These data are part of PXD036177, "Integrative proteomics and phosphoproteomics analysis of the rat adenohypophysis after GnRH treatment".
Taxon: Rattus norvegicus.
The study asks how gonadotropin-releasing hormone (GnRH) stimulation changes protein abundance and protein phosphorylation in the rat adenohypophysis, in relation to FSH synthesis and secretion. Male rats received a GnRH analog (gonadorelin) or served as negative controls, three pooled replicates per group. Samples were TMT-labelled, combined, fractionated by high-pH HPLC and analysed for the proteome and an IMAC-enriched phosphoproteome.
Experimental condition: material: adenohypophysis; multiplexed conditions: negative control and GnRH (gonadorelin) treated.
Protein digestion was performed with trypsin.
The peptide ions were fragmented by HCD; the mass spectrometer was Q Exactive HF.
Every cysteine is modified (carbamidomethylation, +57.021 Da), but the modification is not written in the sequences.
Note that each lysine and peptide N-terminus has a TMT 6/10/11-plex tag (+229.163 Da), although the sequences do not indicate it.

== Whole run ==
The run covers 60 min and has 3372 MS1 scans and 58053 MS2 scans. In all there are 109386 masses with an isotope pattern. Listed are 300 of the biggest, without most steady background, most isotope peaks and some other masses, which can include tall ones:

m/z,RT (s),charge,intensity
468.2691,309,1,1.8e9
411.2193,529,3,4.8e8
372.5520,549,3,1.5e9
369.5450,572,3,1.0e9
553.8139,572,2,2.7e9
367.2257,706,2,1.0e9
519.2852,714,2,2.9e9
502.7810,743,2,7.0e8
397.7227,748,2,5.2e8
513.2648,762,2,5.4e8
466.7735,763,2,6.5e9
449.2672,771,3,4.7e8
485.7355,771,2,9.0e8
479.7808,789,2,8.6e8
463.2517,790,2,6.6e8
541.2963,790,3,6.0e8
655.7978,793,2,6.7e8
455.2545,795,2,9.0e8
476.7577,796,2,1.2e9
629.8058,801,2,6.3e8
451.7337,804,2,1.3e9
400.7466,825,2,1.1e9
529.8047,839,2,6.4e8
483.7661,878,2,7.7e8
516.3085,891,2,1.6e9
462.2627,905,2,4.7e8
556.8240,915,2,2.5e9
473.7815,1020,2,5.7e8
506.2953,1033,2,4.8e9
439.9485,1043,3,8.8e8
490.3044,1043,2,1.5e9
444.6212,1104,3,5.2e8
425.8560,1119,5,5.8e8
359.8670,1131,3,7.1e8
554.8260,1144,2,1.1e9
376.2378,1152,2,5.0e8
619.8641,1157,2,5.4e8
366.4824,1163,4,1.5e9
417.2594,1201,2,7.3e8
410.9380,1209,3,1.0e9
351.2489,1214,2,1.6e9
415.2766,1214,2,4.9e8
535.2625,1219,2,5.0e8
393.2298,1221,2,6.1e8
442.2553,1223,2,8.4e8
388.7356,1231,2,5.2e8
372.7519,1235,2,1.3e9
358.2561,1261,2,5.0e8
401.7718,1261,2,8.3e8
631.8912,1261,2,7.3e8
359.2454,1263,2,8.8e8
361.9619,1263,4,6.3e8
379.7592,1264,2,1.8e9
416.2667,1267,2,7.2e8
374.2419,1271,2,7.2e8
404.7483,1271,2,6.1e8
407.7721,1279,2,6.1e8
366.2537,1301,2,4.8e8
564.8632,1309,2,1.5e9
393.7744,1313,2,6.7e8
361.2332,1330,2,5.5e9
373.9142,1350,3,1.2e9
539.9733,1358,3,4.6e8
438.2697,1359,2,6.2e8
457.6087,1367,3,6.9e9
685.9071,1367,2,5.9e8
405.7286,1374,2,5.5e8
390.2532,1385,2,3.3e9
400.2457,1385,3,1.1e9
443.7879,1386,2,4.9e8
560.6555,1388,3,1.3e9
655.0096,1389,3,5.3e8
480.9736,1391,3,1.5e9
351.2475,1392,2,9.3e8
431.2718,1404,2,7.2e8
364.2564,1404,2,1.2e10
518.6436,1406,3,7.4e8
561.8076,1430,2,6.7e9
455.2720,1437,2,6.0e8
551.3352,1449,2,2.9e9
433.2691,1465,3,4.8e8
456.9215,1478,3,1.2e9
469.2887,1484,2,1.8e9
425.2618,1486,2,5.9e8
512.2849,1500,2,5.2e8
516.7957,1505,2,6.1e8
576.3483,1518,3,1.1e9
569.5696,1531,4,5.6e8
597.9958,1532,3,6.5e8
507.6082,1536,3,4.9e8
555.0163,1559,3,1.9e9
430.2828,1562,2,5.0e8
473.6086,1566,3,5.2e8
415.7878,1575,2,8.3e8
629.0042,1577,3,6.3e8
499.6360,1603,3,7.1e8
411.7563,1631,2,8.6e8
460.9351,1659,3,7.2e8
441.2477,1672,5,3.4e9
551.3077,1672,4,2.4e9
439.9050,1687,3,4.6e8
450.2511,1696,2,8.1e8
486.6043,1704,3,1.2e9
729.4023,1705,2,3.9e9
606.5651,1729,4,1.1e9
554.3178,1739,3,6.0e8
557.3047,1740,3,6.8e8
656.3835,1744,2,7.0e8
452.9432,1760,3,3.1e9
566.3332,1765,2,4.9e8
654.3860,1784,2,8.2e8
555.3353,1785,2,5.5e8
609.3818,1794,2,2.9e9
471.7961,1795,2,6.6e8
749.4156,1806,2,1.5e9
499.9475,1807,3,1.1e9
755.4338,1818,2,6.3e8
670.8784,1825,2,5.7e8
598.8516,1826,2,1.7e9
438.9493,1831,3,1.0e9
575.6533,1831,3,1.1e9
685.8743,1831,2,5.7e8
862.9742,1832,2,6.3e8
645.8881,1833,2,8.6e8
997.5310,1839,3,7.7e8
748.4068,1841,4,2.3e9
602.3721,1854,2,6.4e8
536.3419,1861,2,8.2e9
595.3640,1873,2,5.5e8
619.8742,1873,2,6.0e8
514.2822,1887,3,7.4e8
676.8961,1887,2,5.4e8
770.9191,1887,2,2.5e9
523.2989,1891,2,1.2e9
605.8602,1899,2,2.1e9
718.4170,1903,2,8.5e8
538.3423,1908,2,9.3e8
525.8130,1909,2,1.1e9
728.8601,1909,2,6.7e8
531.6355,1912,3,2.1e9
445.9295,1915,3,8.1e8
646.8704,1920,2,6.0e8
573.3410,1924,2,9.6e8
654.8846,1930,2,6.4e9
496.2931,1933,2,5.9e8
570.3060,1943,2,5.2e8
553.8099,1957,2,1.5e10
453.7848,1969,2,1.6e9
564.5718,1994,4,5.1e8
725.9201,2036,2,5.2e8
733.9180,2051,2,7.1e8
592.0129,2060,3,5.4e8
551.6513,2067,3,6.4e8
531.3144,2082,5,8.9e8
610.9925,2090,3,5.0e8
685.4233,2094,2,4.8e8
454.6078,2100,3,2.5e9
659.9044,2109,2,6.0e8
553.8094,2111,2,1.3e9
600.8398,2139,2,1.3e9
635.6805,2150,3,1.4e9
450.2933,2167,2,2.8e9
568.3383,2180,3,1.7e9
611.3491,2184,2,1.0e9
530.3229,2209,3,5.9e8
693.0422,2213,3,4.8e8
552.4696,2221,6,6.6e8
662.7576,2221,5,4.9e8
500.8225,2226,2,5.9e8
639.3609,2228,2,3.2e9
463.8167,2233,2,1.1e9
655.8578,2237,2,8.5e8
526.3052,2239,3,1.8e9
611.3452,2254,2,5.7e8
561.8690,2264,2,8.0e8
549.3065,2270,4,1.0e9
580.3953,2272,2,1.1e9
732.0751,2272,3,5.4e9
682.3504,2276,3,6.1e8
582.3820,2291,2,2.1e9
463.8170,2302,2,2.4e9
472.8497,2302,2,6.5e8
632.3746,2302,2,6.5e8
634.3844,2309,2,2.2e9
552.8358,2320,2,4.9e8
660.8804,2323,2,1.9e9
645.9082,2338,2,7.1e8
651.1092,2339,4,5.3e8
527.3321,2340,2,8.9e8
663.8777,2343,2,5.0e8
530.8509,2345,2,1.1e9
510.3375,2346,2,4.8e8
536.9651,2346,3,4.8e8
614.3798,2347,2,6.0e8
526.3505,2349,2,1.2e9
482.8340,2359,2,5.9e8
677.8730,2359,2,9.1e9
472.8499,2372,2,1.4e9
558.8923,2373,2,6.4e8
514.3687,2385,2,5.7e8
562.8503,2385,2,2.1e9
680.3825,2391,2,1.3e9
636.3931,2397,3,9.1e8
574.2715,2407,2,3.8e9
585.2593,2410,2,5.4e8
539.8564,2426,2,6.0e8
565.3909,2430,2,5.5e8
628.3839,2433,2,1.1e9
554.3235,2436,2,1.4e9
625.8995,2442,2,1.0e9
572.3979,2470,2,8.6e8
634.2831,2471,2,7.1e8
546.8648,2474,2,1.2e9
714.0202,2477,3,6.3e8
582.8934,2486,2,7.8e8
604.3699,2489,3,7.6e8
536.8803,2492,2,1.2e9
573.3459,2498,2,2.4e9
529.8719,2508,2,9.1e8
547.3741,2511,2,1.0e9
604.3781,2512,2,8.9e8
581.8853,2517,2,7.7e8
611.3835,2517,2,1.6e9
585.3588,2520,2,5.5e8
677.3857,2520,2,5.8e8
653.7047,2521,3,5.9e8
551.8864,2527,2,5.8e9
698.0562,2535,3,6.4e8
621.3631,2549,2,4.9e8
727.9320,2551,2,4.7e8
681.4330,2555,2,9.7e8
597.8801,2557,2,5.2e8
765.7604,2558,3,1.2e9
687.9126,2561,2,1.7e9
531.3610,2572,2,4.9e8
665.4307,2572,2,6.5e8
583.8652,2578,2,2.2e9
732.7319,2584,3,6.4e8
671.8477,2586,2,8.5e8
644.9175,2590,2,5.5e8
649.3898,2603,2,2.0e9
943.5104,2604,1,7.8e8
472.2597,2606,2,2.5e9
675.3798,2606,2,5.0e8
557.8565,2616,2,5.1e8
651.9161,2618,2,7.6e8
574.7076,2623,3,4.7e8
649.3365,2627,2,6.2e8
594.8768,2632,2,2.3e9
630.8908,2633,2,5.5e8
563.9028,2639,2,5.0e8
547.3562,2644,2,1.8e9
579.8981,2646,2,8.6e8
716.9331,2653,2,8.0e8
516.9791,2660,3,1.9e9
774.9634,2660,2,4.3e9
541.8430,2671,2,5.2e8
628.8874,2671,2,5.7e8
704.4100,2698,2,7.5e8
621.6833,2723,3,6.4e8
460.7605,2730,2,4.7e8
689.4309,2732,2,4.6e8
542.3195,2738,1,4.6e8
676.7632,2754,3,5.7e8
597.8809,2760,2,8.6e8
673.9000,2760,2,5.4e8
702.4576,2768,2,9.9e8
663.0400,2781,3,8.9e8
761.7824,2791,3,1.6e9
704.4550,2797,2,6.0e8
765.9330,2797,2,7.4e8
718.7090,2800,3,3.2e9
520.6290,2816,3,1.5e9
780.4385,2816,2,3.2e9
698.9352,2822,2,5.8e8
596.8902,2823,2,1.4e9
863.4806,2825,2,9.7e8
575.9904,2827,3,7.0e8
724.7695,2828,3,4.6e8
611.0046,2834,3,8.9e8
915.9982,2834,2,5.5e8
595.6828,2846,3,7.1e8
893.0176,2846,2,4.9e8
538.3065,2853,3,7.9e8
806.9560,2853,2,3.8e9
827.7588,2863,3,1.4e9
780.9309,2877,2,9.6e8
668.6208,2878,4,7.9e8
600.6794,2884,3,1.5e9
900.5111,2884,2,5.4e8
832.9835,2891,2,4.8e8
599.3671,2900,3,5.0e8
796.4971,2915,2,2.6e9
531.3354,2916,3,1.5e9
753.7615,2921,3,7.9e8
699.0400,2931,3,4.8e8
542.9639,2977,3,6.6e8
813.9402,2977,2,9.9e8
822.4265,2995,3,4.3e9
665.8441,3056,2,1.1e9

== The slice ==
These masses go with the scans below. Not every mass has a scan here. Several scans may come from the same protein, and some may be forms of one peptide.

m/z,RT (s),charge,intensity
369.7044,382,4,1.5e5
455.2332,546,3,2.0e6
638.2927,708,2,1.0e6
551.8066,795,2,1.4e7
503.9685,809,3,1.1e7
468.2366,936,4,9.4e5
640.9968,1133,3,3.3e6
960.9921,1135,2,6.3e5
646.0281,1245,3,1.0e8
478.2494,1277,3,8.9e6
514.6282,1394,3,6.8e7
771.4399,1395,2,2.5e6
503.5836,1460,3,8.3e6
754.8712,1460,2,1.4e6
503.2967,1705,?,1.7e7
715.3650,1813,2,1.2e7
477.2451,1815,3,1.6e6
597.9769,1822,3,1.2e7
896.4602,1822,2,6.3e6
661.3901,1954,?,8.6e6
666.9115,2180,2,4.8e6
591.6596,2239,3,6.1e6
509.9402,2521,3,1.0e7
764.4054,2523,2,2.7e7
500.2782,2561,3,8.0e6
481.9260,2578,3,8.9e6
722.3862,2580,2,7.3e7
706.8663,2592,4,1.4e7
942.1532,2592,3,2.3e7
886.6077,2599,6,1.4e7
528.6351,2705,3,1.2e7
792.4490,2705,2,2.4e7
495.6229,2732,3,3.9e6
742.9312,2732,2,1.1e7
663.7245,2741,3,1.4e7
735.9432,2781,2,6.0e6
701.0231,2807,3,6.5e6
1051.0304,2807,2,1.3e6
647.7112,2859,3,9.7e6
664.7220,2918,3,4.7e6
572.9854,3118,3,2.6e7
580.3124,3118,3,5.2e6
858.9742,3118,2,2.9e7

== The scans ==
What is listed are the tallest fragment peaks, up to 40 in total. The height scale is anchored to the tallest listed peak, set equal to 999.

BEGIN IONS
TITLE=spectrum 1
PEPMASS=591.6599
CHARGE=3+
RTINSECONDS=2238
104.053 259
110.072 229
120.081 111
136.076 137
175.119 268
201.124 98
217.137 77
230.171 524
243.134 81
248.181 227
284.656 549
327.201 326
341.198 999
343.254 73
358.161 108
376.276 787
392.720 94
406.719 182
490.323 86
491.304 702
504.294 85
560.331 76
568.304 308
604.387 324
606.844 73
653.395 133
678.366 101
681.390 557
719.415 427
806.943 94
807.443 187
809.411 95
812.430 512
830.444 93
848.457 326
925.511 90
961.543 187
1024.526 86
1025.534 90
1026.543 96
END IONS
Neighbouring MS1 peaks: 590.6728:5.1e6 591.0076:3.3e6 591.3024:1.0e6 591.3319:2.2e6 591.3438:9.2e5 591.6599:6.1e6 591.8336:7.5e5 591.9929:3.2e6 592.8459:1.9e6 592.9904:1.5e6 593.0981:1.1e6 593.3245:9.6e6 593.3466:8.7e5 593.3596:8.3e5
Proposed sequence: HSNLMLEDLDK
Estimated probability: 99%
Alternative assignments: none
Source protein: Protein 4.1 (Epb41, A6ISR5)
Peaks accounted for: 341.20 is b4 2+; 376.28 is y1; 491.30 is y2; 681.39 is b4; 284.66 is b3 2+; 230.17 is intact tag; 812.43 is b5; 719.42 is y4; 848.46 is y5; 604.39 is y3; 568.30 is b3; 104.05 is imm M; 110.07 is imm H; 961.54 is y6; 406.72 is b5 2+; 653.40 is a4; 358.16 is internal-LED; 830.44 is y5-H2O; 925.51 is b6; 243.13 is internal-LE

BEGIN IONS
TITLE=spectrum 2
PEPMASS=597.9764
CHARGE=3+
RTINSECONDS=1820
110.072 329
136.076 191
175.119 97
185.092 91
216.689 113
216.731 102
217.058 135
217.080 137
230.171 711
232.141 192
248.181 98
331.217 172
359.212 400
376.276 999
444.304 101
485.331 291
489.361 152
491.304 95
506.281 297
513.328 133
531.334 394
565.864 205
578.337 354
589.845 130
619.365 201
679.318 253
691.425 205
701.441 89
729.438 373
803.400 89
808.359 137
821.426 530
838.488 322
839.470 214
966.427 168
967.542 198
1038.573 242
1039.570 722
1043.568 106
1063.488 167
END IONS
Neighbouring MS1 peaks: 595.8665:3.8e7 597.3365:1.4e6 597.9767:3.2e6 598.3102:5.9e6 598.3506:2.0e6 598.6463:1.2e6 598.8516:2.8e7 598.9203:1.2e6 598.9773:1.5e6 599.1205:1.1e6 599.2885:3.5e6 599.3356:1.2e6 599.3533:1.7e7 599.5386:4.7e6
Proposed sequence: TLSPTPSAEGFQDGR
Estimated probability: 99%
Alternative assignments: none
Source protein: Actin-binding LIM protein 1 (Ablim1, A0A8I5Y6A1)
Peaks accounted for: 230.17 is intact tag; 531.33 is b3; 729.44 is b5; 679.32 is y6; 232.14 is y2; 331.22 is b1; 966.43 is y9; 1063.49 is y10; 808.36 is y7; 513.33 is b3-H2O; 444.30 is b2; 175.12 is y1; 701.44 is a5

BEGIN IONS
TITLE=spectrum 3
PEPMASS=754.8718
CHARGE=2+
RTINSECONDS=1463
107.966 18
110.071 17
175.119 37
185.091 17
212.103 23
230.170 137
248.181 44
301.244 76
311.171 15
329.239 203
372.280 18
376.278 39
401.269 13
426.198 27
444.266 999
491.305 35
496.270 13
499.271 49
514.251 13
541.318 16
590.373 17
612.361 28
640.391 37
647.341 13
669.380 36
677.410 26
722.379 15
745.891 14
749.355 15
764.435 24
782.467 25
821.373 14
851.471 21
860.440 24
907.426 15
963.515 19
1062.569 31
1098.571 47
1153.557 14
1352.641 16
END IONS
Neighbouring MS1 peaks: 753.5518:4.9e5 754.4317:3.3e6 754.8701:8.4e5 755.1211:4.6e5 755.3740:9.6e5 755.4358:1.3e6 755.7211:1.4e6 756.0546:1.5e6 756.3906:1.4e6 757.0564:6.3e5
Proposed sequence: HEASSPFFSDR
Estimated probability: 60%
Alternative assignments: none
Source protein: Tissue-type plasminogen activator (Plat, P19637), if the peptide is right
Peaks accounted for: 230.17 is intact tag; 175.12 is y1; 110.07 is imm H; 496.27 is b2

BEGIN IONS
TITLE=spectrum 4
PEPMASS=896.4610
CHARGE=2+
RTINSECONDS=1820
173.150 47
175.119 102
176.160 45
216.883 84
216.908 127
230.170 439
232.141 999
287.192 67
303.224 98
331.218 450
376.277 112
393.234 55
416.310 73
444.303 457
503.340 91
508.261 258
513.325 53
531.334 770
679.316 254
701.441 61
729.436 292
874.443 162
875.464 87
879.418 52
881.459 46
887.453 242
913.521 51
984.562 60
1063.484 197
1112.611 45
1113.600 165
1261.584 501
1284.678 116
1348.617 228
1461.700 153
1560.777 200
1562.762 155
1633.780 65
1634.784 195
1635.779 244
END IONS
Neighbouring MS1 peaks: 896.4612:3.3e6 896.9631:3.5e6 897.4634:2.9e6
Same neutral mass as scan 2, at another charge and at about the same time. Shared peaks include scan 2's b1, b2, b3, b5, y1, y2, y6 and y10.
Proposed sequence: TLSPTPSAEGFQDGR
Estimated probability: 99%
Alternative assignments: none
Source protein: Actin-binding LIM protein 1 (Ablim1, A0A8I5Y6A1)
Peaks accounted for: 232.14 is y2; 531.33 is b3; 1261.58 is y12; 444.30 is b2; 331.22 is b1; 230.17 is intact tag; 729.44 is b5; 679.32 is y6; 887.45 is precursor-H2O 2+; 1348.62 is y13; 1560.78 is b13; 1063.48 is y10; 1113.60 is b9; 1461.70 is y14; 175.12 is y1; 303.22 is a1; 503.34 is a3; 416.31 is a2; 701.44 is a5; 984.56 is b8; 513.33 is b3-H2O; 913.52 is b7

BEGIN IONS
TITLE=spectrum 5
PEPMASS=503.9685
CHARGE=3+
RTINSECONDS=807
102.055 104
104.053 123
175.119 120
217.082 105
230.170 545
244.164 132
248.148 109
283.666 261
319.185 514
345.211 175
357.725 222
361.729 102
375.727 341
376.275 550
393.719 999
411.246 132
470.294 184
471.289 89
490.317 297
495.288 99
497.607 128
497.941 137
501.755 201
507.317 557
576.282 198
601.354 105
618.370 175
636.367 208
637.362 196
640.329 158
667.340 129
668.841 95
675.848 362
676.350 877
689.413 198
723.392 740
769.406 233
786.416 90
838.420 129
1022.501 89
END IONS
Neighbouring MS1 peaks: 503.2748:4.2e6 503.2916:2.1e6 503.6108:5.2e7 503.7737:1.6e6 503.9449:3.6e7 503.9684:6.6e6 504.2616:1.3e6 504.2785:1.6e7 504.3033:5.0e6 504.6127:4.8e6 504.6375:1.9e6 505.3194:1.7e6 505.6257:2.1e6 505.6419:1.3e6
Proposed sequence: QHAALAAQNK
Estimated probability: 99%
Alternative assignments: none
Source protein: Actin-binding LIM protein 1 (Ablim1, A0A8I5Y6A1)
Peaks accounted for: 376.28 is y1; 230.17 is intact tag; 319.19 is b4 2+; 375.73 is b5 2+; 490.32 is y2; 283.67 is b3 2+; 689.41 is y4; 637.36 is b4; 345.21 is y4 2+; 411.25 is b6 2+; 248.15 is b2 2+; 601.35 is y3-NH3; 495.29 is b2

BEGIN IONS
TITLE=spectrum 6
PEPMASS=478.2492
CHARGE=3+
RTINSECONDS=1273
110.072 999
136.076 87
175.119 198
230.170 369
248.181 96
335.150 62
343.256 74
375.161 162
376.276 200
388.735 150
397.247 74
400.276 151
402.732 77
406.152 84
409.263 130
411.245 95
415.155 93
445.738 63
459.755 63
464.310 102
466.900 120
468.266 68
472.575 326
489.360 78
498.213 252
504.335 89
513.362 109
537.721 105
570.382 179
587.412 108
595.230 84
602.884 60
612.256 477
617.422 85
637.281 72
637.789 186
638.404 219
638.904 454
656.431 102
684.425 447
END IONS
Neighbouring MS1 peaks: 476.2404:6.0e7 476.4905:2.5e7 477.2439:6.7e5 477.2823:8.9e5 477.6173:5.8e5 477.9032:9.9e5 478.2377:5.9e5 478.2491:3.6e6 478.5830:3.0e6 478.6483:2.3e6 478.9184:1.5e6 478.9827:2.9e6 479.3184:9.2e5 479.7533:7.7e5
Proposed sequence: LGLGNHNYCR
Estimated probability: 99%
Alternative assignments: none
Source protein: Tissue-type plasminogen activator (Plat, P19637)
Peaks accounted for: 110.07 is imm H; 612.26 is y4; 684.43 is b5; 230.17 is intact tag; 472.58 is precursor-NH3 3+; 498.21 is y3; 175.12 is y1; 570.38 is b4; 375.16 is y5 2+; 400.28 is b2; 513.36 is b3; 656.43 is a5; 411.25 is b6 2+; 136.08 is imm Y; 595.23 is y4-NH3; 402.73 is b6-NH3 2+; 343.26 is b1; 468.27 is b7 2+; 459.76 is b7-NH3 2+; 335.15 is y2

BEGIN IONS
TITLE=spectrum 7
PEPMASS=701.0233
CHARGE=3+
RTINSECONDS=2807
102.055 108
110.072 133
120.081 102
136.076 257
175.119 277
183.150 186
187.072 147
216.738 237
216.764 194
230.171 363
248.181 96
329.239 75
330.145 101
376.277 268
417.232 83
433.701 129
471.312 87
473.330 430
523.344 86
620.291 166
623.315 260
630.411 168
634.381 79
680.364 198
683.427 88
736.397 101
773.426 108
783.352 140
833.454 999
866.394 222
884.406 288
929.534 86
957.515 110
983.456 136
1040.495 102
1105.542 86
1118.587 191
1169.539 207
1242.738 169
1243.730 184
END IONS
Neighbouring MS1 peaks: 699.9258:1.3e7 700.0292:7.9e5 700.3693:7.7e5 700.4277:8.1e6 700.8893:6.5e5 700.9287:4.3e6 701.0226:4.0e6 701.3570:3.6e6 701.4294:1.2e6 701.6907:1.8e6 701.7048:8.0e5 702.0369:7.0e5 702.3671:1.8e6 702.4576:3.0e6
Proposed sequence: QM(ox)DYTVGEVPISFVDR
Estimated probability: 99%
Alternative assignments: none
Source protein: Dolichol-phosphate mannosyltransferase subunit 1 (Dpm1, A6JXN5)
Peaks accounted for: 833.45 is y7; 230.17 is intact tag; 884.41 is b5; 175.12 is y1; 623.32 is y5; 136.08 is imm Y; 866.39 is b5-H2O; 1169.54 is b8; 1118.59 is y10; 620.29 is b3; 187.07 is internal-GE; 783.35 is b4; 102.06 is imm E; 120.08 is imm F; 1040.50 is b7; 736.40 is y6; 1105.54 is b8-CH4SO; 417.23 is y7 2+

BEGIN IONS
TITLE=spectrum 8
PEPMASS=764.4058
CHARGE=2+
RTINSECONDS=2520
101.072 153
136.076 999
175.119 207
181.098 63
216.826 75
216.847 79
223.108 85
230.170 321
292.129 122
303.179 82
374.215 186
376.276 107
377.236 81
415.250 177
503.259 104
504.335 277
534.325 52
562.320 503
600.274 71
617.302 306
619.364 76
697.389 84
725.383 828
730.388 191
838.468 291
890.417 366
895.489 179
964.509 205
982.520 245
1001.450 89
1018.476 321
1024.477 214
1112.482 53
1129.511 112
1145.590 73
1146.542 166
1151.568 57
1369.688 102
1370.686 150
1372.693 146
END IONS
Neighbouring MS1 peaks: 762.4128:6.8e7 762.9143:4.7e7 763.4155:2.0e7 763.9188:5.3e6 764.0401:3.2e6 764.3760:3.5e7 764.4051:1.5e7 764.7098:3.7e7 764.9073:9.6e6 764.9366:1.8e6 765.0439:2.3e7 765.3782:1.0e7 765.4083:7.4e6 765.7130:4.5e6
Proposed sequence: FCSWVDQK
Estimated probability: 90%
Alternative assignments: none
Source protein: Phosphoglycerate mutase (Bpgm, Q7TP58)
Peaks accounted for: 230.17 is intact tag; 504.34 is y2; 1024.48 is b6; 101.07 is imm Q; 376.28 is y1; 377.24 is b1; 619.36 is y3; 1151.57 is y7
Probably co-isolated: NAFYIGSYQQCINEAQR (3+), giving 175.12 is y1; 303.18 is y2; 374.22 is y3; 415.25 is b2; 503.26 is y4; 562.32 is b3; 617.30 is y5; 725.38 is b4; 730.39 is y6; 838.47 is b5; 890.42 is y7; 895.49 is b6; 982.52 is b7; 1018.48 is y8; 1145.59 is b8

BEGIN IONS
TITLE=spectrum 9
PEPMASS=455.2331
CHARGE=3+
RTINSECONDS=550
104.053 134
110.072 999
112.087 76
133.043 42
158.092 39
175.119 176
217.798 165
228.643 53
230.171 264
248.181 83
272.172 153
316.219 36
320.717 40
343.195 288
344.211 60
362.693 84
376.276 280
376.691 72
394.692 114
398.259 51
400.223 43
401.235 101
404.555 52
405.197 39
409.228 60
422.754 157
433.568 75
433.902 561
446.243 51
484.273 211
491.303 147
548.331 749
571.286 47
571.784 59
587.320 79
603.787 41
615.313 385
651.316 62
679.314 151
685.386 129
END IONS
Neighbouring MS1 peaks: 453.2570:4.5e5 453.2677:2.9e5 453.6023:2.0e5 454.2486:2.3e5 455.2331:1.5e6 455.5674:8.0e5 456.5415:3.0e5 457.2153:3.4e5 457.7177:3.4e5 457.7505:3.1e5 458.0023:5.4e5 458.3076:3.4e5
Proposed sequence: NGMM(ox)HGDK
Estimated probability: 60%
Alternative assignments: NGM(ox)MHGDK [35%]
Positional isomers that this scan does not fully resolve.
Source protein: Beta-2-glycoprotein 1 (Apoh, A6HK92)
Peaks accounted for under the best match: 110.07 is imm H; 548.33 is y3; 433.90 is precursor-CH4SO 3+; 615.31 is b4-CH4SO; 343.20 is y4 2+; 376.28 is y1; 230.17 is intact tag; 679.31 is b4; 491.30 is y2; 104.05 is imm M; 685.39 is y4; 401.24 is b2; 651.32 is a4; 344.21 is b1; 316.22 is a1

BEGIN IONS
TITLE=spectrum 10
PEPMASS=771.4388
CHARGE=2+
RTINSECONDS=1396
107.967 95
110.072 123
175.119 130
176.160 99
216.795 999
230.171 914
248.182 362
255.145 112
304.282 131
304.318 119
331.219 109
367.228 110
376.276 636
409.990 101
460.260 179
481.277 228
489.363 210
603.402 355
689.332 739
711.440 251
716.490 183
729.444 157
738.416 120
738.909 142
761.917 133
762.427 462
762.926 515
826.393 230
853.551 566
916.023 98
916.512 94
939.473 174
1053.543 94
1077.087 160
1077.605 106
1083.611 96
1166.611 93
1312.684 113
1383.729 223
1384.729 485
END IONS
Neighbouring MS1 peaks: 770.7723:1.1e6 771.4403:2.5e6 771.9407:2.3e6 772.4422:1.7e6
Proposed sequence: TENDHINLK
Estimated probability: 99%
Alternative assignments: none
Source protein: Small ubiquitin-related modifier 3 (Sumo3, Q5XIF4)
Peaks accounted for: 230.17 is intact tag; 689.33 is b4; 376.28 is y1; 853.55 is y5; 762.93 is precursor-NH3 2+; 762.43 is precursor-H2O 2+; 603.40 is y3; 826.39 is b5; 489.36 is y2; 716.49 is y4; 460.26 is b2; 939.47 is b6; 110.07 is imm H; 331.22 is b1; 1166.61 is b8

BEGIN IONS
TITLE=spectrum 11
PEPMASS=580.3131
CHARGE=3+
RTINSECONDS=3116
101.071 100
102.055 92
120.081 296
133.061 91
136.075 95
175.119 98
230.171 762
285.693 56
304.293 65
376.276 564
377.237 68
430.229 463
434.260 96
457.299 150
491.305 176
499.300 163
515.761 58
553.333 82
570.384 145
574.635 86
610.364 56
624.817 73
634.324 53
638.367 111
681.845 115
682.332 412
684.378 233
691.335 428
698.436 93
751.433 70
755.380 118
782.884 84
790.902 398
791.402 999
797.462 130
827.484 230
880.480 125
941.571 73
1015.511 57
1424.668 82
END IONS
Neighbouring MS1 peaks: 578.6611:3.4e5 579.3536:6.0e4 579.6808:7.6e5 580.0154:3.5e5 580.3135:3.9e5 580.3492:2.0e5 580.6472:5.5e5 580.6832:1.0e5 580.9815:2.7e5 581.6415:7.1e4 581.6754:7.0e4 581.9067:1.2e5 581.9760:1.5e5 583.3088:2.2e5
Proposed sequence: no peptide assigned

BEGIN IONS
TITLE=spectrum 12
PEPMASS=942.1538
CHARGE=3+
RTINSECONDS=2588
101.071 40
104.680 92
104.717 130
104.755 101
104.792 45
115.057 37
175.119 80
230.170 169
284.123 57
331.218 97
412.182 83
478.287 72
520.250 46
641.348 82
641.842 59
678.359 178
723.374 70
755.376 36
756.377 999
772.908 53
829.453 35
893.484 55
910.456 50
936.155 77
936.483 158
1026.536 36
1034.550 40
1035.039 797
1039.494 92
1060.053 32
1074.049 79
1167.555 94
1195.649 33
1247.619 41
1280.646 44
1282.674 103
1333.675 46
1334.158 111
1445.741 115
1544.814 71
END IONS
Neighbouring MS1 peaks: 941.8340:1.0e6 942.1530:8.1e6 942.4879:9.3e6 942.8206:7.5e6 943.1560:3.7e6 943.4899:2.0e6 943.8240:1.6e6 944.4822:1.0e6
Proposed sequence: TFYDPGEQIVYSCKPGYVSR
Estimated probability: 99%
Alternative assignments: none
Source protein: Beta-2-glycoprotein 1 (Apoh, A6HK92)
Peaks accounted for: 756.38 is b4; 1035.04 is y16 2+; 678.36 is y6; 230.17 is intact tag; 936.48 is precursor-NH3 3+; 1445.74 is y10; 1282.67 is y9; 331.22 is b1; 1167.56 is b8; 1039.49 is b7; 412.18 is internal-PGEQ; 641.35 is b3; 175.12 is y1; 1074.05 is b14 2+; 936.16 is precursor-H2O 3+; 478.29 is b2; 1544.81 is y11; 723.37 is y10 2+; 641.84 is y9 2+; 284.12 is internal-PGE; 893.48 is y13 2+; 772.91 is y11 2+; 910.46 is b6; 1280.65 is b9; 1247.62 is y19 2+; 101.07 is imm Q; 829.45 is y12 2+; 1195.65 is y8

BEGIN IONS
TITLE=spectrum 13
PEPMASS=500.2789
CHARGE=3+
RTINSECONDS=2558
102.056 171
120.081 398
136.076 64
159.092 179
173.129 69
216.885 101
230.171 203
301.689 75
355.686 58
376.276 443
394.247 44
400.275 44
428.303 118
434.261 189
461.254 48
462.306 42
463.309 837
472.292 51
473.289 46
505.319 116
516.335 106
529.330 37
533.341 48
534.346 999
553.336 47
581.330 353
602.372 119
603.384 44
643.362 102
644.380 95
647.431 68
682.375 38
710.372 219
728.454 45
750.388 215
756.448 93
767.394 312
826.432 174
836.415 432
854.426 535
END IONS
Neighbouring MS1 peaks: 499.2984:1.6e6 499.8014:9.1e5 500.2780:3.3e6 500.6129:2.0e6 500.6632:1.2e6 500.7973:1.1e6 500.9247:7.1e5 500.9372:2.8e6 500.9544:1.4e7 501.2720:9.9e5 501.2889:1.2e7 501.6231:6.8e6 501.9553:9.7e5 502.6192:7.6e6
Proposed sequence: LEYDFPEK
Estimated probability: 99%
Alternative assignments: none
Source protein: 3-phosphoinositide-dependent protein kinase 1 (Pdpk1, O55173)
Peaks accounted for: 376.28 is y1; 120.08 is imm F; 750.39 is b4; 230.17 is intact tag; 102.06 is imm E; 602.37 is y3; 505.32 is y2; 301.69 is y3 2+; 136.08 is imm Y
Probably co-isolated: GFFEGSIASK (3+), giving 434.26 is b2; 463.31 is y2; 534.35 is y3; 581.33 is b3; 647.43 is y4; 710.37 is b4; 767.39 is b5; 854.43 is b6

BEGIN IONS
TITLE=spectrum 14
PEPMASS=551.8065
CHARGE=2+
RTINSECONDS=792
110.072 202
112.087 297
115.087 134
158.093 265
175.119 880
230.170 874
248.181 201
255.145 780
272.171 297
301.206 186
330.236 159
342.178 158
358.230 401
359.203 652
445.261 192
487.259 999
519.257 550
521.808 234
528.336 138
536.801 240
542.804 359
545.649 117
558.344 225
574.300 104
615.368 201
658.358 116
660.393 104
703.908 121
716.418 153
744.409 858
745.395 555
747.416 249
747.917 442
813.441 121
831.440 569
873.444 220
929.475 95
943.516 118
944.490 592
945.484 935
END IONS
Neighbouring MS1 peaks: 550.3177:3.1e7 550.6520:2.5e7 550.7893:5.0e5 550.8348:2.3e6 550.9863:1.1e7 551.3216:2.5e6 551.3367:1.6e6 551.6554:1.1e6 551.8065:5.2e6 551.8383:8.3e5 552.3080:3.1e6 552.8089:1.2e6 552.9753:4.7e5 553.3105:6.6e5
Proposed sequence: QSLGESPR
Estimated probability: 99%
Alternative assignments: none
Source protein: Actin-binding LIM protein 1 (Ablim1, A0A8I5Y6A1)
Peaks accounted for: 175.12 is y1; 230.17 is intact tag; 744.41 is b5; 255.15 is y2-NH3; 359.20 is y3; 831.44 is b6; 358.23 is b1; 542.80 is precursor-H2O 2+; 112.09 is imm R-NH3; 272.17 is y2; 158.09 is y1-NH3; 558.34 is b3; 615.37 is b4; 445.26 is b2; 330.24 is a1; 342.18 is y3-NH3; 716.42 is a5; 658.36 is y6

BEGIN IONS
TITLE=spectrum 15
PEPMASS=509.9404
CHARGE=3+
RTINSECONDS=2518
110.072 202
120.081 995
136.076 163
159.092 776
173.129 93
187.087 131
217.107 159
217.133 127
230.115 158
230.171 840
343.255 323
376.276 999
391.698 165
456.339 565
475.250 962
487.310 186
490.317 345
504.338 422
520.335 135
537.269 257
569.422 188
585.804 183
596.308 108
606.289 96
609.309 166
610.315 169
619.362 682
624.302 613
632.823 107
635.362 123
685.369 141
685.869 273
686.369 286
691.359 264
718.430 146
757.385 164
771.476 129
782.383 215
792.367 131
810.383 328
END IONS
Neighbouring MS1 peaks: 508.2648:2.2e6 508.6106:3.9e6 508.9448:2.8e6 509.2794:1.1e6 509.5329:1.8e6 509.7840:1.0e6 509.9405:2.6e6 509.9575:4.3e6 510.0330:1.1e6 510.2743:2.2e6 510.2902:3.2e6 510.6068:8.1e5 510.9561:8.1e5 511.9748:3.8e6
The same neutral mass as scan 8, at another charge and at about the same time. Shared peaks include scan 8's y1, y2 and y3.
Proposed sequence: FCSWVDQK
Estimated probability: 99%
Alternative assignments: none
Source protein: Phosphoglycerate mutase (Bpgm, Q7TP58)
Peaks accounted for: 376.28 is y1; 120.08 is imm F; 230.17 is intact tag; 159.09 is imm W; 619.36 is y3; 624.30 is b3; 504.34 is y2; 810.38 is b4; 537.27 is b2; 782.38 is a4; 487.31 is y2-NH3; 718.43 is y4; 792.37 is b4-H2O; 596.31 is a3; 606.29 is b3-H2O

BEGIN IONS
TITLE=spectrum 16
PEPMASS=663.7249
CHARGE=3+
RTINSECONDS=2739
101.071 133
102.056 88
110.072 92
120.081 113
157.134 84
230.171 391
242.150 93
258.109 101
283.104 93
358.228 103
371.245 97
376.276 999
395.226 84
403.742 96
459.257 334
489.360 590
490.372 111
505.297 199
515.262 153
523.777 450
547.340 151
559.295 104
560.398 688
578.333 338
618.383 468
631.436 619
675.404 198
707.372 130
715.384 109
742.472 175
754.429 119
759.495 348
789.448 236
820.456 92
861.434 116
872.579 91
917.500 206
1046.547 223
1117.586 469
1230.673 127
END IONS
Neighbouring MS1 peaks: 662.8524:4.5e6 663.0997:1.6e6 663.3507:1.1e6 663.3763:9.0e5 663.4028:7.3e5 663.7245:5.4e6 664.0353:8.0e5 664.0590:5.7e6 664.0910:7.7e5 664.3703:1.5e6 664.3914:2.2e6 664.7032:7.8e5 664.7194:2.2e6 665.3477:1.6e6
Proposed sequence: QFLGNQEAIQAAIK
Estimated probability: 99%
Alternative assignments: none
Source protein: Phosphoglycerate mutase (Bpgm, Q7TP58)
Peaks accounted for: 376.28 is y1; 560.40 is y3; 631.44 is y4; 489.36 is y2; 1117.59 is b8; 618.38 is b3; 230.17 is intact tag; 759.50 is y5; 789.45 is b5; 1046.55 is b7; 917.50 is b6; 505.30 is b2; 675.40 is b4; 742.47 is y5-NH3; 101.07 is imm Q; 1230.67 is b9; 120.08 is imm F; 358.23 is b1; 258.11 is internal-QE; 242.15 is internal-IQ; 872.58 is y6; 102.06 is imm E

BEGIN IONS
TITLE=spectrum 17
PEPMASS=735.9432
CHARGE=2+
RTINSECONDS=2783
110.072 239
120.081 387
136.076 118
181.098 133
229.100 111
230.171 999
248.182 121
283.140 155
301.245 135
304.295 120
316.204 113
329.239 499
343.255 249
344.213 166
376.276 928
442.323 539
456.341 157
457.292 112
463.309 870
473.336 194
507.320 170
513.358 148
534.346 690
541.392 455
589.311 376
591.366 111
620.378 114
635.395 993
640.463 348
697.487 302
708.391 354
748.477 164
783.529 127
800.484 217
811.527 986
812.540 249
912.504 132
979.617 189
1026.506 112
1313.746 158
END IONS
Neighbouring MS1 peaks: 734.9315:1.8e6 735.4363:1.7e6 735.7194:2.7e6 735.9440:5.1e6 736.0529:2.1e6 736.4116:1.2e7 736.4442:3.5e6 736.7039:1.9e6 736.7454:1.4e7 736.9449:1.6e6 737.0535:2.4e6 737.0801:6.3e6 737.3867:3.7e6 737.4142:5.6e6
Proposed sequence: NLYFLTNK
Estimated probability: 90%
Alternative assignments: none
Source protein: EFR3 homolog A (Efr3a, A0ABK0LXL3)
Peaks accounted for: 230.17 is intact tag; 376.28 is y1; 120.08 is imm F; 344.21 is b1; 136.08 is imm Y; 457.29 is b2; 591.37 is y3

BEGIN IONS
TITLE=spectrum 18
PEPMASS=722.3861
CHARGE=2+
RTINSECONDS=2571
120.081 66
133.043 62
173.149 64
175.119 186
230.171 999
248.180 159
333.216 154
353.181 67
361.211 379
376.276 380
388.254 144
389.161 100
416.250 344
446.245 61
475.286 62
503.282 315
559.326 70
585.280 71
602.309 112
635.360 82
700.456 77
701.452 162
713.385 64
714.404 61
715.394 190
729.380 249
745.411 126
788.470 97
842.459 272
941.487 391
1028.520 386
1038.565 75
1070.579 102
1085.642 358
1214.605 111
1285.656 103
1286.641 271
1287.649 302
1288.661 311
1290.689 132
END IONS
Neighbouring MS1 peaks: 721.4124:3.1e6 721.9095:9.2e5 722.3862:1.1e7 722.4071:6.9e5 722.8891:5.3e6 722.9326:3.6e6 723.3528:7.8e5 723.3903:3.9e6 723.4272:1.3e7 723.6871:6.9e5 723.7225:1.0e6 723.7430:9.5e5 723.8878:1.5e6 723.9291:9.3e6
Proposed sequence: WSPELPVCAR
Estimated probability: 99%
Alternative assignments: none
Source protein: Beta-2-glycoprotein 1 (Apoh, A6HK92)
Peaks accounted for: 230.17 is intact tag; 941.49 is y8; 1028.52 is y9; 416.25 is b1; 503.28 is b2; 842.46 is b5; 729.38 is b4; 715.39 is y6; 175.12 is y1; 388.25 is a1; 602.31 is y5; 389.16 is y3-NH3; 585.28 is y5-NH3; 713.39 is precursor-H2O 2+; 475.29 is a2; 133.04 is imm C(cam)

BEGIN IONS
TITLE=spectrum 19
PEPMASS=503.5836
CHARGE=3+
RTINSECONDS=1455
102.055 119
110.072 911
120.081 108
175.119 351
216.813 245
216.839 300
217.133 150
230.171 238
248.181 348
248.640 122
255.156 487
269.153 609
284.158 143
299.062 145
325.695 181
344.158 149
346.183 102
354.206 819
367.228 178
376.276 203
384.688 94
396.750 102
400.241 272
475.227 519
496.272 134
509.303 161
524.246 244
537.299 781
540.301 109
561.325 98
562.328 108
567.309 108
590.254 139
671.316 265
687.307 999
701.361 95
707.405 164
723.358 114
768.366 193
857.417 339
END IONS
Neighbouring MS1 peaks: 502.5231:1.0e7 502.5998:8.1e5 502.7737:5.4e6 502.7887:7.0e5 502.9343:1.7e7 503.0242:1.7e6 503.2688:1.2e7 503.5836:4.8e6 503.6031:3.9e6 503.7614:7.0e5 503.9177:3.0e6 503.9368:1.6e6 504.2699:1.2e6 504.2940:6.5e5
Proposed sequence: HEASSPFFSDR
Estimated probability: 99%
Alternative assignments: none
Source protein: Tissue-type plasminogen activator (Plat, P19637)
Peaks accounted for: 110.07 is imm H; 175.12 is y1; 671.32 is y5; 524.25 is y4; 230.17 is intact tag; 768.37 is y6; 367.23 is b1; 284.16 is b3 2+; 496.27 is b2; 248.64 is b2 2+; 102.06 is imm E; 723.36 is b5-H2O; 567.31 is b3; 120.08 is imm F; 384.69 is y6 2+

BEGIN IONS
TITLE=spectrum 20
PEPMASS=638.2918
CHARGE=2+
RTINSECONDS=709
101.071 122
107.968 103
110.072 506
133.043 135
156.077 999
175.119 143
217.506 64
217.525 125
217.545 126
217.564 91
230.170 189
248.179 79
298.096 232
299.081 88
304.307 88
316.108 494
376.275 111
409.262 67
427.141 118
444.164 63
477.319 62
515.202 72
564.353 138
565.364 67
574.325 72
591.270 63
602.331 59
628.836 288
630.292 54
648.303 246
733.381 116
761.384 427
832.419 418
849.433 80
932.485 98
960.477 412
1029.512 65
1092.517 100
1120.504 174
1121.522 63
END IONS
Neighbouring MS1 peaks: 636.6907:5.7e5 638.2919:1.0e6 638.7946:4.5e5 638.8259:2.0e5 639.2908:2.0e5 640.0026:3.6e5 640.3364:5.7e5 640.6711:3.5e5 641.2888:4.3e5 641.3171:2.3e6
Proposed sequence: CNSGLAQCH
Estimated probability: 99%
Alternative assignments: none
Source protein: Tissue-type plasminogen activator (Plat, P19637)
Peaks accounted for: 156.08 is y1; 110.07 is imm H; 316.11 is y2; 761.38 is b5; 832.42 is b6; 960.48 is b7; 648.30 is b4; 298.10 is y2-H2O; 230.17 is intact tag; 1120.50 is b8; 133.04 is imm C(cam); 101.07 is imm Q; 427.14 is y3-NH3; 1092.52 is a8; 932.49 is a7; 515.20 is y4; 444.16 is y3; 591.27 is b3; 630.29 is b4-H2O

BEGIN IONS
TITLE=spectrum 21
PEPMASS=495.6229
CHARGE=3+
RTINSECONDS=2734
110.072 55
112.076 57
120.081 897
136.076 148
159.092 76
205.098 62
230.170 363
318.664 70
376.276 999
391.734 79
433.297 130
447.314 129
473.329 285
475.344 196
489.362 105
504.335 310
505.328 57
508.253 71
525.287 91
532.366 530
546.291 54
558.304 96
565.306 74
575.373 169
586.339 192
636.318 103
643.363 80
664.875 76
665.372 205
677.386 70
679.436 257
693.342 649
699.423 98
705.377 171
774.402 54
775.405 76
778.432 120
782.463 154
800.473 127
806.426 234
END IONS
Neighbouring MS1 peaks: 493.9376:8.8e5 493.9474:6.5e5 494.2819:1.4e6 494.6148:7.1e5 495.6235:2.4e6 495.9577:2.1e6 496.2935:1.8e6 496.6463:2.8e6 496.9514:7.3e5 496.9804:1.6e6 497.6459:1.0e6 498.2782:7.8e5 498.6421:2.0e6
Proposed sequence: DYQGLFGVK
Estimated probability: 99%
Alternative assignments: none
Source protein: Actin-binding LIM protein 1 (Ablim1, A0A8I5Y6A1)
Peaks accounted for: 376.28 is y1; 120.08 is imm F; 693.34 is b4; 532.37 is y3; 230.17 is intact tag; 679.44 is y4; 806.43 is b5; 475.34 is y2; 136.08 is imm Y; 778.43 is a5; 636.32 is b3; 205.10 is internal-FG

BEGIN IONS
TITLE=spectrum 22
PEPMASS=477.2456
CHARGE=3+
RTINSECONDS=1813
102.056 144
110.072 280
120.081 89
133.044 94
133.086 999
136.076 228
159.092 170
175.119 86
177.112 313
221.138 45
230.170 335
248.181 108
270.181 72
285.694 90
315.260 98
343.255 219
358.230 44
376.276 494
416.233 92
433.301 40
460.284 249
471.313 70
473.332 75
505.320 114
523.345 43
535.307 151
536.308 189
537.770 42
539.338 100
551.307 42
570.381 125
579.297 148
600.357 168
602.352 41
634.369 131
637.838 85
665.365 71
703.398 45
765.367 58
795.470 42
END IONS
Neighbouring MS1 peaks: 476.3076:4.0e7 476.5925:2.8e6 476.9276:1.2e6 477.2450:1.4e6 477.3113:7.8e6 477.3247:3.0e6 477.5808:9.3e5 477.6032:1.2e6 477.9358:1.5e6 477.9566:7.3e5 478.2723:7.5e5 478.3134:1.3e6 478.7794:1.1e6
Proposed sequence: GEYWECK
Estimated probability: 95%
Alternative assignments: none
Source protein: Oxysterol-binding protein (Osbp, D4A9D8)
Peaks accounted for: 376.28 is y1; 230.17 is intact tag; 136.08 is imm Y; 536.31 is y2; 159.09 is imm W; 579.30 is b3; 102.06 is imm E; 133.04 is imm C(cam); 416.23 is b2; 765.37 is b4; 551.31 is a3

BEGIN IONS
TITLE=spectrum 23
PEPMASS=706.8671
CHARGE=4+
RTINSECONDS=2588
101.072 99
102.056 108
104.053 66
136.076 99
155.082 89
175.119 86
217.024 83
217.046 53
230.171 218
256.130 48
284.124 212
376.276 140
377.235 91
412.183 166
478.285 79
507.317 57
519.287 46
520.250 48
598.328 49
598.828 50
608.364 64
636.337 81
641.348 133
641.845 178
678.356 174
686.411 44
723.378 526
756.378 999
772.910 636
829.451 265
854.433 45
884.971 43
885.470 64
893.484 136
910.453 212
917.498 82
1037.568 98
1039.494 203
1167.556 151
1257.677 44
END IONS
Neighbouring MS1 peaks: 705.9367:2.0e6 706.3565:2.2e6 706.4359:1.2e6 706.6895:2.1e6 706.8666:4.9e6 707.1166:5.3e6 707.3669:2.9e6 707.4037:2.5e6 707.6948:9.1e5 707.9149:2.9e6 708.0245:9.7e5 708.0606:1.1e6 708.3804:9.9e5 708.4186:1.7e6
The same neutral mass as scan 12, at another charge and at about the same time. Recurring here: that scan's b8, y1, y6, y9 2+, y10 2+, y11 2+, y12 2+ and y13 2+.
Proposed sequence: TFYDPGEQIVYSCKPGYVSR
Estimated probability: 99%
Alternative assignments: none
Source protein: Beta-2-glycoprotein 1 (Apoh, A6HK92)
Peaks accounted for: 756.38 is b4; 772.91 is y11 2+; 723.38 is y10 2+; 829.45 is y12 2+; 230.17 is intact tag; 910.45 is b6; 284.12 is internal-PGE; 1039.49 is b7; 641.85 is y9 2+; 678.36 is y6; 412.18 is internal-PGEQ; 1167.56 is b8; 893.48 is y13 2+; 641.35 is b3; 102.06 is imm E; 101.07 is imm Q; 136.08 is imm Y; 155.08 is internal-PG; 175.12 is y1; 478.29 is b2; 885.47 is y13-NH3 2+ M+1; 598.83 is y8 2+ M+1; 598.33 is y8 2+; 884.97 is y13-NH3 2+

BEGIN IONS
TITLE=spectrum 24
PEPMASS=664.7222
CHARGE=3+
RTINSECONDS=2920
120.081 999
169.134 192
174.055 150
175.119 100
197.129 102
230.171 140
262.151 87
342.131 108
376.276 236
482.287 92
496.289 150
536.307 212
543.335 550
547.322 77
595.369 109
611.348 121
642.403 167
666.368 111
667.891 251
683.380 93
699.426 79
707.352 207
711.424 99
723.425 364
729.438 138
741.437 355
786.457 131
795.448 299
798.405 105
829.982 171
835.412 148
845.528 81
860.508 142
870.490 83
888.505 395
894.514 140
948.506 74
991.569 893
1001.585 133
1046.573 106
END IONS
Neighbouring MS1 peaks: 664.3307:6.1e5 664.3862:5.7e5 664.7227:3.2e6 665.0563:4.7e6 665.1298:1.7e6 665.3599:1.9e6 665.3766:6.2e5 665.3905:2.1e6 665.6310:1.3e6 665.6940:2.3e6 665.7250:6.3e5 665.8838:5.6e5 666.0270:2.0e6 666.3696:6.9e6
Proposed sequence: ALEPTFLPVAELHGLR
Estimated probability: 99%
Alternative assignments: none
Source protein: Gse1 coiled-coil protein (Gse1, A0A8I6AG34)
Peaks accounted for: 120.08 is imm F; 991.57 is y9; 543.34 is b3; 888.51 is b6; 723.43 is b5-H2O; 741.44 is b5; 795.45 is y7; 169.13 is internal-PV-CO; 496.29 is y9 2+; 860.51 is a6; 230.17 is intact tag; 894.51 is y8; 1001.59 is b7; 595.37 is y5; 197.13 is internal-PV; 175.12 is y1; 482.29 is y4; 870.49 is b6-H2O

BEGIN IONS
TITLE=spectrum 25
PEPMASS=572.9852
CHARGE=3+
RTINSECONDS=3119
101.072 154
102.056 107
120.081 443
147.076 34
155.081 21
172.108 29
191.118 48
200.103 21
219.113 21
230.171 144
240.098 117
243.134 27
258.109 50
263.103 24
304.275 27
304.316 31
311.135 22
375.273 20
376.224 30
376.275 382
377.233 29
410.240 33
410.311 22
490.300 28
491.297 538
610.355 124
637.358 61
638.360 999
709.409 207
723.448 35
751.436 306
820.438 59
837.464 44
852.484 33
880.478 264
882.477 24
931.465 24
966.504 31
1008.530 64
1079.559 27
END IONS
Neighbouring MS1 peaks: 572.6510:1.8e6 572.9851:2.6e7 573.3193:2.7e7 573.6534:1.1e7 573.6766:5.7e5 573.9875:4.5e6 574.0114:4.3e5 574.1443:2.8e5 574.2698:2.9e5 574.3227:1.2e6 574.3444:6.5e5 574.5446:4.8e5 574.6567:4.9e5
Proposed sequence: FNFLEQAFDK
Estimated probability: 99%
Alternative assignments: none
Source protein: Potassium channel tetramerization domain containing 12 (Kctd12, A0A8I5Y7I2)
Peaks accounted for: 638.36 is b3; 491.30 is y2; 120.08 is imm F; 376.28 is y1; 751.44 is b4; 880.48 is b5; 709.41 is y4; 101.07 is imm Q; 230.17 is intact tag; 610.36 is a3; 240.10 is internal-EQ-H2O; 102.06 is imm E; 1008.53 is b6; 820.44 is y5-NH3; 258.11 is internal-EQ; 191.12 is internal-AF-CO; 837.46 is y5; 410.24 is y5-H2O 2+; 852.48 is a5; 966.50 is y6; 172.11 is internal-QA-CO; 377.23 is b1; 243.13 is internal-LE; 1079.56 is b7; 263.10 is internal-FD; 200.10 is internal-QA; 219.11 is internal-AF

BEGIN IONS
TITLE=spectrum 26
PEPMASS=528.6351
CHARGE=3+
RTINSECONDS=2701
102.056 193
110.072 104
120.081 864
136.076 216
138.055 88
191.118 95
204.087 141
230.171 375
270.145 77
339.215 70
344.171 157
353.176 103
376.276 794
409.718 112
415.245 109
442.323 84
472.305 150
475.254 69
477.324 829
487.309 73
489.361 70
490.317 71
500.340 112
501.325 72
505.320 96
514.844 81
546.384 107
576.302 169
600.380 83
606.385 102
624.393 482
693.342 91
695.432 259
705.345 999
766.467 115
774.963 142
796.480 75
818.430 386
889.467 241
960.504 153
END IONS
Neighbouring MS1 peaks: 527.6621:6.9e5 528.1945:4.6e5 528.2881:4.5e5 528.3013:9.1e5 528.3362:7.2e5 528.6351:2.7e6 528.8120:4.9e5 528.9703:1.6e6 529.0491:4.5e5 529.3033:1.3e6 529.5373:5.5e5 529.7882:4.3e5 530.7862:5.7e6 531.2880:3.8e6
Proposed sequence: MNTELAAFTK
Estimated probability: 99%
Alternative assignments: none
Source protein: Protein S100-A11 (S100a11, Q6B345)
Peaks accounted for: 705.35 is b4; 120.08 is imm F; 477.32 is y2; 376.28 is y1; 624.39 is y3; 818.43 is b5; 230.17 is intact tag; 695.43 is y4; 889.47 is b6; 102.06 is imm E; 576.30 is b3; 960.50 is b7; 766.47 is y5; 606.39 is y3-H2O; 339.22 is y4-H2O 2+; 475.25 is b2

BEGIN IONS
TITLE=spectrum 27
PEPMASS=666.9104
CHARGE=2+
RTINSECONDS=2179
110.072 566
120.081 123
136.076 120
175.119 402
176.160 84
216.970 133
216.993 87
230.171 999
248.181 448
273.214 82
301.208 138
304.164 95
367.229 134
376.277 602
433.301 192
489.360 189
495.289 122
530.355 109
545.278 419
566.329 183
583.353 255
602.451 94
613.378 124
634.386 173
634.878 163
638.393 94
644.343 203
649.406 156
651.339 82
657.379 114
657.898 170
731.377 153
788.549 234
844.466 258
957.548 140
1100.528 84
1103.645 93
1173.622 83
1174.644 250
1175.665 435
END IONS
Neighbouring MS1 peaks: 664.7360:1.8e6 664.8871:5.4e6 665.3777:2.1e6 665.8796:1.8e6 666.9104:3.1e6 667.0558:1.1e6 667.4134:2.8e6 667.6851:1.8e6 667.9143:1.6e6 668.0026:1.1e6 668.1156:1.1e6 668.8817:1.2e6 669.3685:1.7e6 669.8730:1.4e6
Proposed sequence: AEDSVLLK
Estimated probability: 99%
Alternative assignments: none
Source protein: Protein Hook homolog 3 (Hook3, A0A8I5ZWS4)
Peaks accounted for: 230.17 is intact tag; 376.28 is y1; 545.28 is b3; 844.47 is b6; 788.55 is y5; 489.36 is y2; 657.90 is precursor-H2O 2+; 731.38 is b5; 957.55 is b7; 301.21 is b1; 602.45 is y3; 273.21 is a1

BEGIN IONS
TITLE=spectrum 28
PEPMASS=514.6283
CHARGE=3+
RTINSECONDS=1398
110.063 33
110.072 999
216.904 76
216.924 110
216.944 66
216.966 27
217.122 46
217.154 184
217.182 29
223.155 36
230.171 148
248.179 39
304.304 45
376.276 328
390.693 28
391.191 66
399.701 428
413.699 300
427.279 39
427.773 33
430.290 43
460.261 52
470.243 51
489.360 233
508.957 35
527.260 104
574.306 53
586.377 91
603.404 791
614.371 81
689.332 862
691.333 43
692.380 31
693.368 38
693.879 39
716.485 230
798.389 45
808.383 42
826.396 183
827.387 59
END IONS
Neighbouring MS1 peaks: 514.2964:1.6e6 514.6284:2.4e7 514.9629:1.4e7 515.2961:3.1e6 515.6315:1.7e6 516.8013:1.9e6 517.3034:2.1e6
Same neutral mass as scan 10, in a different charge state and at about the same time. Shared peaks include scan 10's b2, b4, b5, y1, y2, y3 and y4.
Proposed sequence: TENDHINLK
Estimated probability: 99%
Alternative assignments: none
Source protein: Small ubiquitin-related modifier 3 (Sumo3, Q5XIF4)
Peaks accounted for: 110.07 is imm H; 689.33 is b4; 603.40 is y3; 376.28 is y1; 413.70 is b5 2+; 489.36 is y2; 716.49 is y4; 826.40 is b5; 230.17 is intact tag; 527.26 is b7 2+; 586.38 is y3-NH3; 574.31 is b3; 460.26 is b2; 470.24 is b6 2+; 808.38 is b5-H2O; 427.28 is y5 2+; 508.96 is precursor-NH3 3+

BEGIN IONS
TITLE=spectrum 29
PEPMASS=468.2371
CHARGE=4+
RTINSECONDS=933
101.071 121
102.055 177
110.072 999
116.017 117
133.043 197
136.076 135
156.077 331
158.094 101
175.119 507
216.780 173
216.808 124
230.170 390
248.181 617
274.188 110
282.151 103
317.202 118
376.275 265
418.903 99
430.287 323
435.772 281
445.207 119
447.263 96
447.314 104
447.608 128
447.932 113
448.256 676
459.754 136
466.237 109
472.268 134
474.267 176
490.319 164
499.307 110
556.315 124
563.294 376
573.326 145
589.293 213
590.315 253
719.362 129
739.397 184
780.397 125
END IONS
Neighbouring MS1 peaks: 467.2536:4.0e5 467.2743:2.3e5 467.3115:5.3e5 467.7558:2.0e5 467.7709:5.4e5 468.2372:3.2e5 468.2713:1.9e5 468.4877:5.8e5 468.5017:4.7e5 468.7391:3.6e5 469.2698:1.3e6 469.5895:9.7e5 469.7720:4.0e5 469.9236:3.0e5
Proposed sequence: SLCEQVSHHPPAAAH
Estimated probability: 99%
Alternative assignments: none
Source protein: Oxysterol-binding protein (Osbp, D4A9D8)
Peaks accounted for: 110.07 is imm H; 230.17 is intact tag; 563.29 is y6; 156.08 is y1; 430.29 is b2; 590.32 is b3; 133.04 is imm C(cam); 102.06 is imm E; 719.36 is b4; 101.07 is imm Q; 317.20 is b1; 466.24 is y5; 282.15 is y6 2+

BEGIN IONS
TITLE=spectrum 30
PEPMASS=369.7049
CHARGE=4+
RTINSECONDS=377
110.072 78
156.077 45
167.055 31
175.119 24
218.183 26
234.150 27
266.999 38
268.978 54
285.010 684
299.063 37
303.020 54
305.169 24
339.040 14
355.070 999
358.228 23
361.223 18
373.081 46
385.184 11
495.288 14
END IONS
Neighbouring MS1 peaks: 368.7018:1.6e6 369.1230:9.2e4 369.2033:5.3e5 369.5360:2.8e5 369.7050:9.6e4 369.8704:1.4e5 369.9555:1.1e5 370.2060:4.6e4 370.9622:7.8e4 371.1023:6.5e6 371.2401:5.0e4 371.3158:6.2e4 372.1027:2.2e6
Proposed sequence: QHHLDPSSAVR
Estimated probability: 90%
Alternative assignments: none
Source protein: Regulating synaptic membrane exocytosis protein 2 (Rims2, Q9JIS1)
Peaks accounted for: 110.07 is imm H; 175.12 is y1; 358.23 is b1; 495.29 is b2

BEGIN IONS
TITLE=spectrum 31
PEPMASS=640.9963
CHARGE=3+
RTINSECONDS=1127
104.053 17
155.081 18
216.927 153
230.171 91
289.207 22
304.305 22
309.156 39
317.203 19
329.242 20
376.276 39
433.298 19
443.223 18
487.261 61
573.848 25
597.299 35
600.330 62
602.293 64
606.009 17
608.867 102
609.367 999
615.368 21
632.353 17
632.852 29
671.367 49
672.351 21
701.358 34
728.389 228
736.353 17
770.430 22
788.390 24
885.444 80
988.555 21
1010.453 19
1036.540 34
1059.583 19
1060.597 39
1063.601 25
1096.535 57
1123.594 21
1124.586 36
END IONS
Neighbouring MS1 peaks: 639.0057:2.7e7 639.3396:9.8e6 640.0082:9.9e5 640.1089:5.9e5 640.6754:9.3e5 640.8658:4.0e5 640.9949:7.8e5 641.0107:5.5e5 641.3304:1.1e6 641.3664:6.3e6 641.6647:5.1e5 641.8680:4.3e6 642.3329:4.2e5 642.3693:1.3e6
Proposed sequence: QAGGGAGPPNPSVN(deam)GSAPR
Estimated probability: 99%
Alternative assignments: none
Source protein: SHC-transforming protein 1 (Shc1, Q5M824)
Peaks accounted for: 728.39 is b7; 230.17 is intact tag; 885.44 is y9; 602.29 is y6; 600.33 is b5; 487.26 is y5; 1096.54 is y11; 671.37 is b6; 309.16 is internal-PPN; 597.30 is y12 2+; 1036.54 is b10; 701.36 is y7; 788.39 is y8; 443.22 is y9 2+

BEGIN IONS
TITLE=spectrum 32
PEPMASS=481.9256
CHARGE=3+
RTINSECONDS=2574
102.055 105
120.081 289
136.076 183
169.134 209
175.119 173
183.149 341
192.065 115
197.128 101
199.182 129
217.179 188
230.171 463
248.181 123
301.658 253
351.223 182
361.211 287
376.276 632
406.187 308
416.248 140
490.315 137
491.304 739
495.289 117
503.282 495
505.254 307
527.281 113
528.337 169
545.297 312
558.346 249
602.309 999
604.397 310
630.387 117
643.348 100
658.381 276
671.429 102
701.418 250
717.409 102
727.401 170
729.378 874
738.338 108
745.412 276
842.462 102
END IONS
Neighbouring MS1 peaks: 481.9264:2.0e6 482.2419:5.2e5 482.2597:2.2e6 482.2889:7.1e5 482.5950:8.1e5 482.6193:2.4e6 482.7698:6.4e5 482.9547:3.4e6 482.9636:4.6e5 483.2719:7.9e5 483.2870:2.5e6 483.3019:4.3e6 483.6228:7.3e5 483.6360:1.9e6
Same neutral mass as scan 18, at another charge and at about the same time. Shared peaks include scan 18's b1, b2, b4, b5, y1 and y5.
Proposed sequence: WSPELPVCAR
Estimated probability: 99%
Alternative assignments: none
Source protein: Beta-2-glycoprotein 1 (Apoh, A6HK92)
Peaks accounted for: 602.31 is y5; 729.38 is b4; 503.28 is b2; 230.17 is intact tag; 406.19 is y3; 505.25 is y4; 301.66 is y5 2+; 175.12 is y1; 416.25 is b1; 102.06 is imm E; 842.46 is b5

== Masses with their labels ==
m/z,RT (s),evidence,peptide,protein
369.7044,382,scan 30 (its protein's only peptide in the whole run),QHHLDPSSAVR,Rims2 (rests on one peptide)
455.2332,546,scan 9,NGMM(ox)HGDK (site uncertain),Apoh
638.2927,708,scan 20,CNSGLAQCH,Plat
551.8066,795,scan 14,QSLGESPR,Ablim1
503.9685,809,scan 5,QHAALAAQNK,Ablim1
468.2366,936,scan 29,SLCEQVSHHPPAAAH,Osbp
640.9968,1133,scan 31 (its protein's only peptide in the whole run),QAGGGAGPPNPSVN(deam)GSAPR,Shc1 (rests on one peptide)
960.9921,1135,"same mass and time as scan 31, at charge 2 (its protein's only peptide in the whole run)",QAGGGAGPPNPSVN(deam)GSAPR,Shc1 (rests on one peptide)
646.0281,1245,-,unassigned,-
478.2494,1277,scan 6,LGLGNHNYCR,Plat
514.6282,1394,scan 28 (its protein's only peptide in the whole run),TENDHINLK,Sumo3 (rests on one peptide)
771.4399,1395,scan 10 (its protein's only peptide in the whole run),TENDHINLK,Sumo3 (rests on one peptide)
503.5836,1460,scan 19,HEASSPFFSDR,Plat
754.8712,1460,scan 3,HEASSPFFSDR (uncertain),"Plat, if the peptide is right"
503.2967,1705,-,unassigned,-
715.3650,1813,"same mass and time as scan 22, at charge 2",GEYWECK,Osbp
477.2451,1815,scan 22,GEYWECK,Osbp
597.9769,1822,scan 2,TLSPTPSAEGFQDGR,Ablim1
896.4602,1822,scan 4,TLSPTPSAEGFQDGR,Ablim1
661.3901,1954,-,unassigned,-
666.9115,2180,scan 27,AEDSVLLK,Hook3
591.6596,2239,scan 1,HSNLMLEDLDK,Epb41
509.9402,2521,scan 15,FCSWVDQK,Bpgm
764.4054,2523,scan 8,FCSWVDQK,Bpgm
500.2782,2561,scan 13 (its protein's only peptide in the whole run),LEYDFPEK,Pdpk1 (rests on one peptide)
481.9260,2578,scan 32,WSPELPVCAR,Apoh
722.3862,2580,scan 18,WSPELPVCAR,Apoh
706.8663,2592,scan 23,TFYDPGEQIVYSCKPGYVSR,Apoh
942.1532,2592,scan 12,TFYDPGEQIVYSCKPGYVSR,Apoh
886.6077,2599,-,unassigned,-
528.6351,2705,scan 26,MNTELAAFTK,S100a11
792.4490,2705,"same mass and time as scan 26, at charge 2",MNTELAAFTK,S100a11
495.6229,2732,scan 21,DYQGLFGVK,Ablim1
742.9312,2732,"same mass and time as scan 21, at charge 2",DYQGLFGVK,Ablim1
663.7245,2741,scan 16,QFLGNQEAIQAAIK,Bpgm
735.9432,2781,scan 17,NLYFLTNK,Efr3a
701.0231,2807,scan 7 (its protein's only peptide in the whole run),QM(ox)DYTVGEVPISFVDR,Dpm1 (rests on one peptide)
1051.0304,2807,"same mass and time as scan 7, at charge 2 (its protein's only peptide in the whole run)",QM(ox)DYTVGEVPISFVDR,Dpm1 (rests on one peptide)
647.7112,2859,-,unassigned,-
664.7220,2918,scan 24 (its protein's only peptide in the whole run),ALEPTFLPVAELHGLR,Gse1 (rests on one peptide)
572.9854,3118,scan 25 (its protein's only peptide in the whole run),FNFLEQAFDK,Kctd12 (rests on one peptide)
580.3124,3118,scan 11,unassigned,-
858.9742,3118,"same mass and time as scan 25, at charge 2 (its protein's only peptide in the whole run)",FNFLEQAFDK,Kctd12 (rests on one peptide)

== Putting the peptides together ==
- Scans 2, 4, 5, 14 and 21: 4 peptides of Actin-binding LIM protein 1 (Ablim1, A0A8I5Y6A1). These scans cover residues 303-311, 492-514 and 641-650 of its 889 residues.
- Scans 6, 19 and 20: 3 peptides of Tissue-type plasminogen activator (Plat, P19637). These scans cover residues 68-76, 168-177 and 450-460 of its 559 residues. Scan 3 may belong here too.
- Scans 8, 15 and 16: 2 peptides of Phosphoglycerate mutase (Bpgm, Q7TP58). These scans cover residues 22-29 and 337-350 of its 395 residues.
- Scans 9, 12, 18, 23 and 32: 3 peptides of Beta-2-glycoprotein 1 (Apoh, A6HK92). These scans cover residues 39-58, 130-139 and 288-295 of its 345 residues.
- Scans 22 and 29: 2 peptides of Oxysterol-binding protein (Osbp, D4A9D8). These scans cover residues 513-527 and 787-793 of its 805 residues.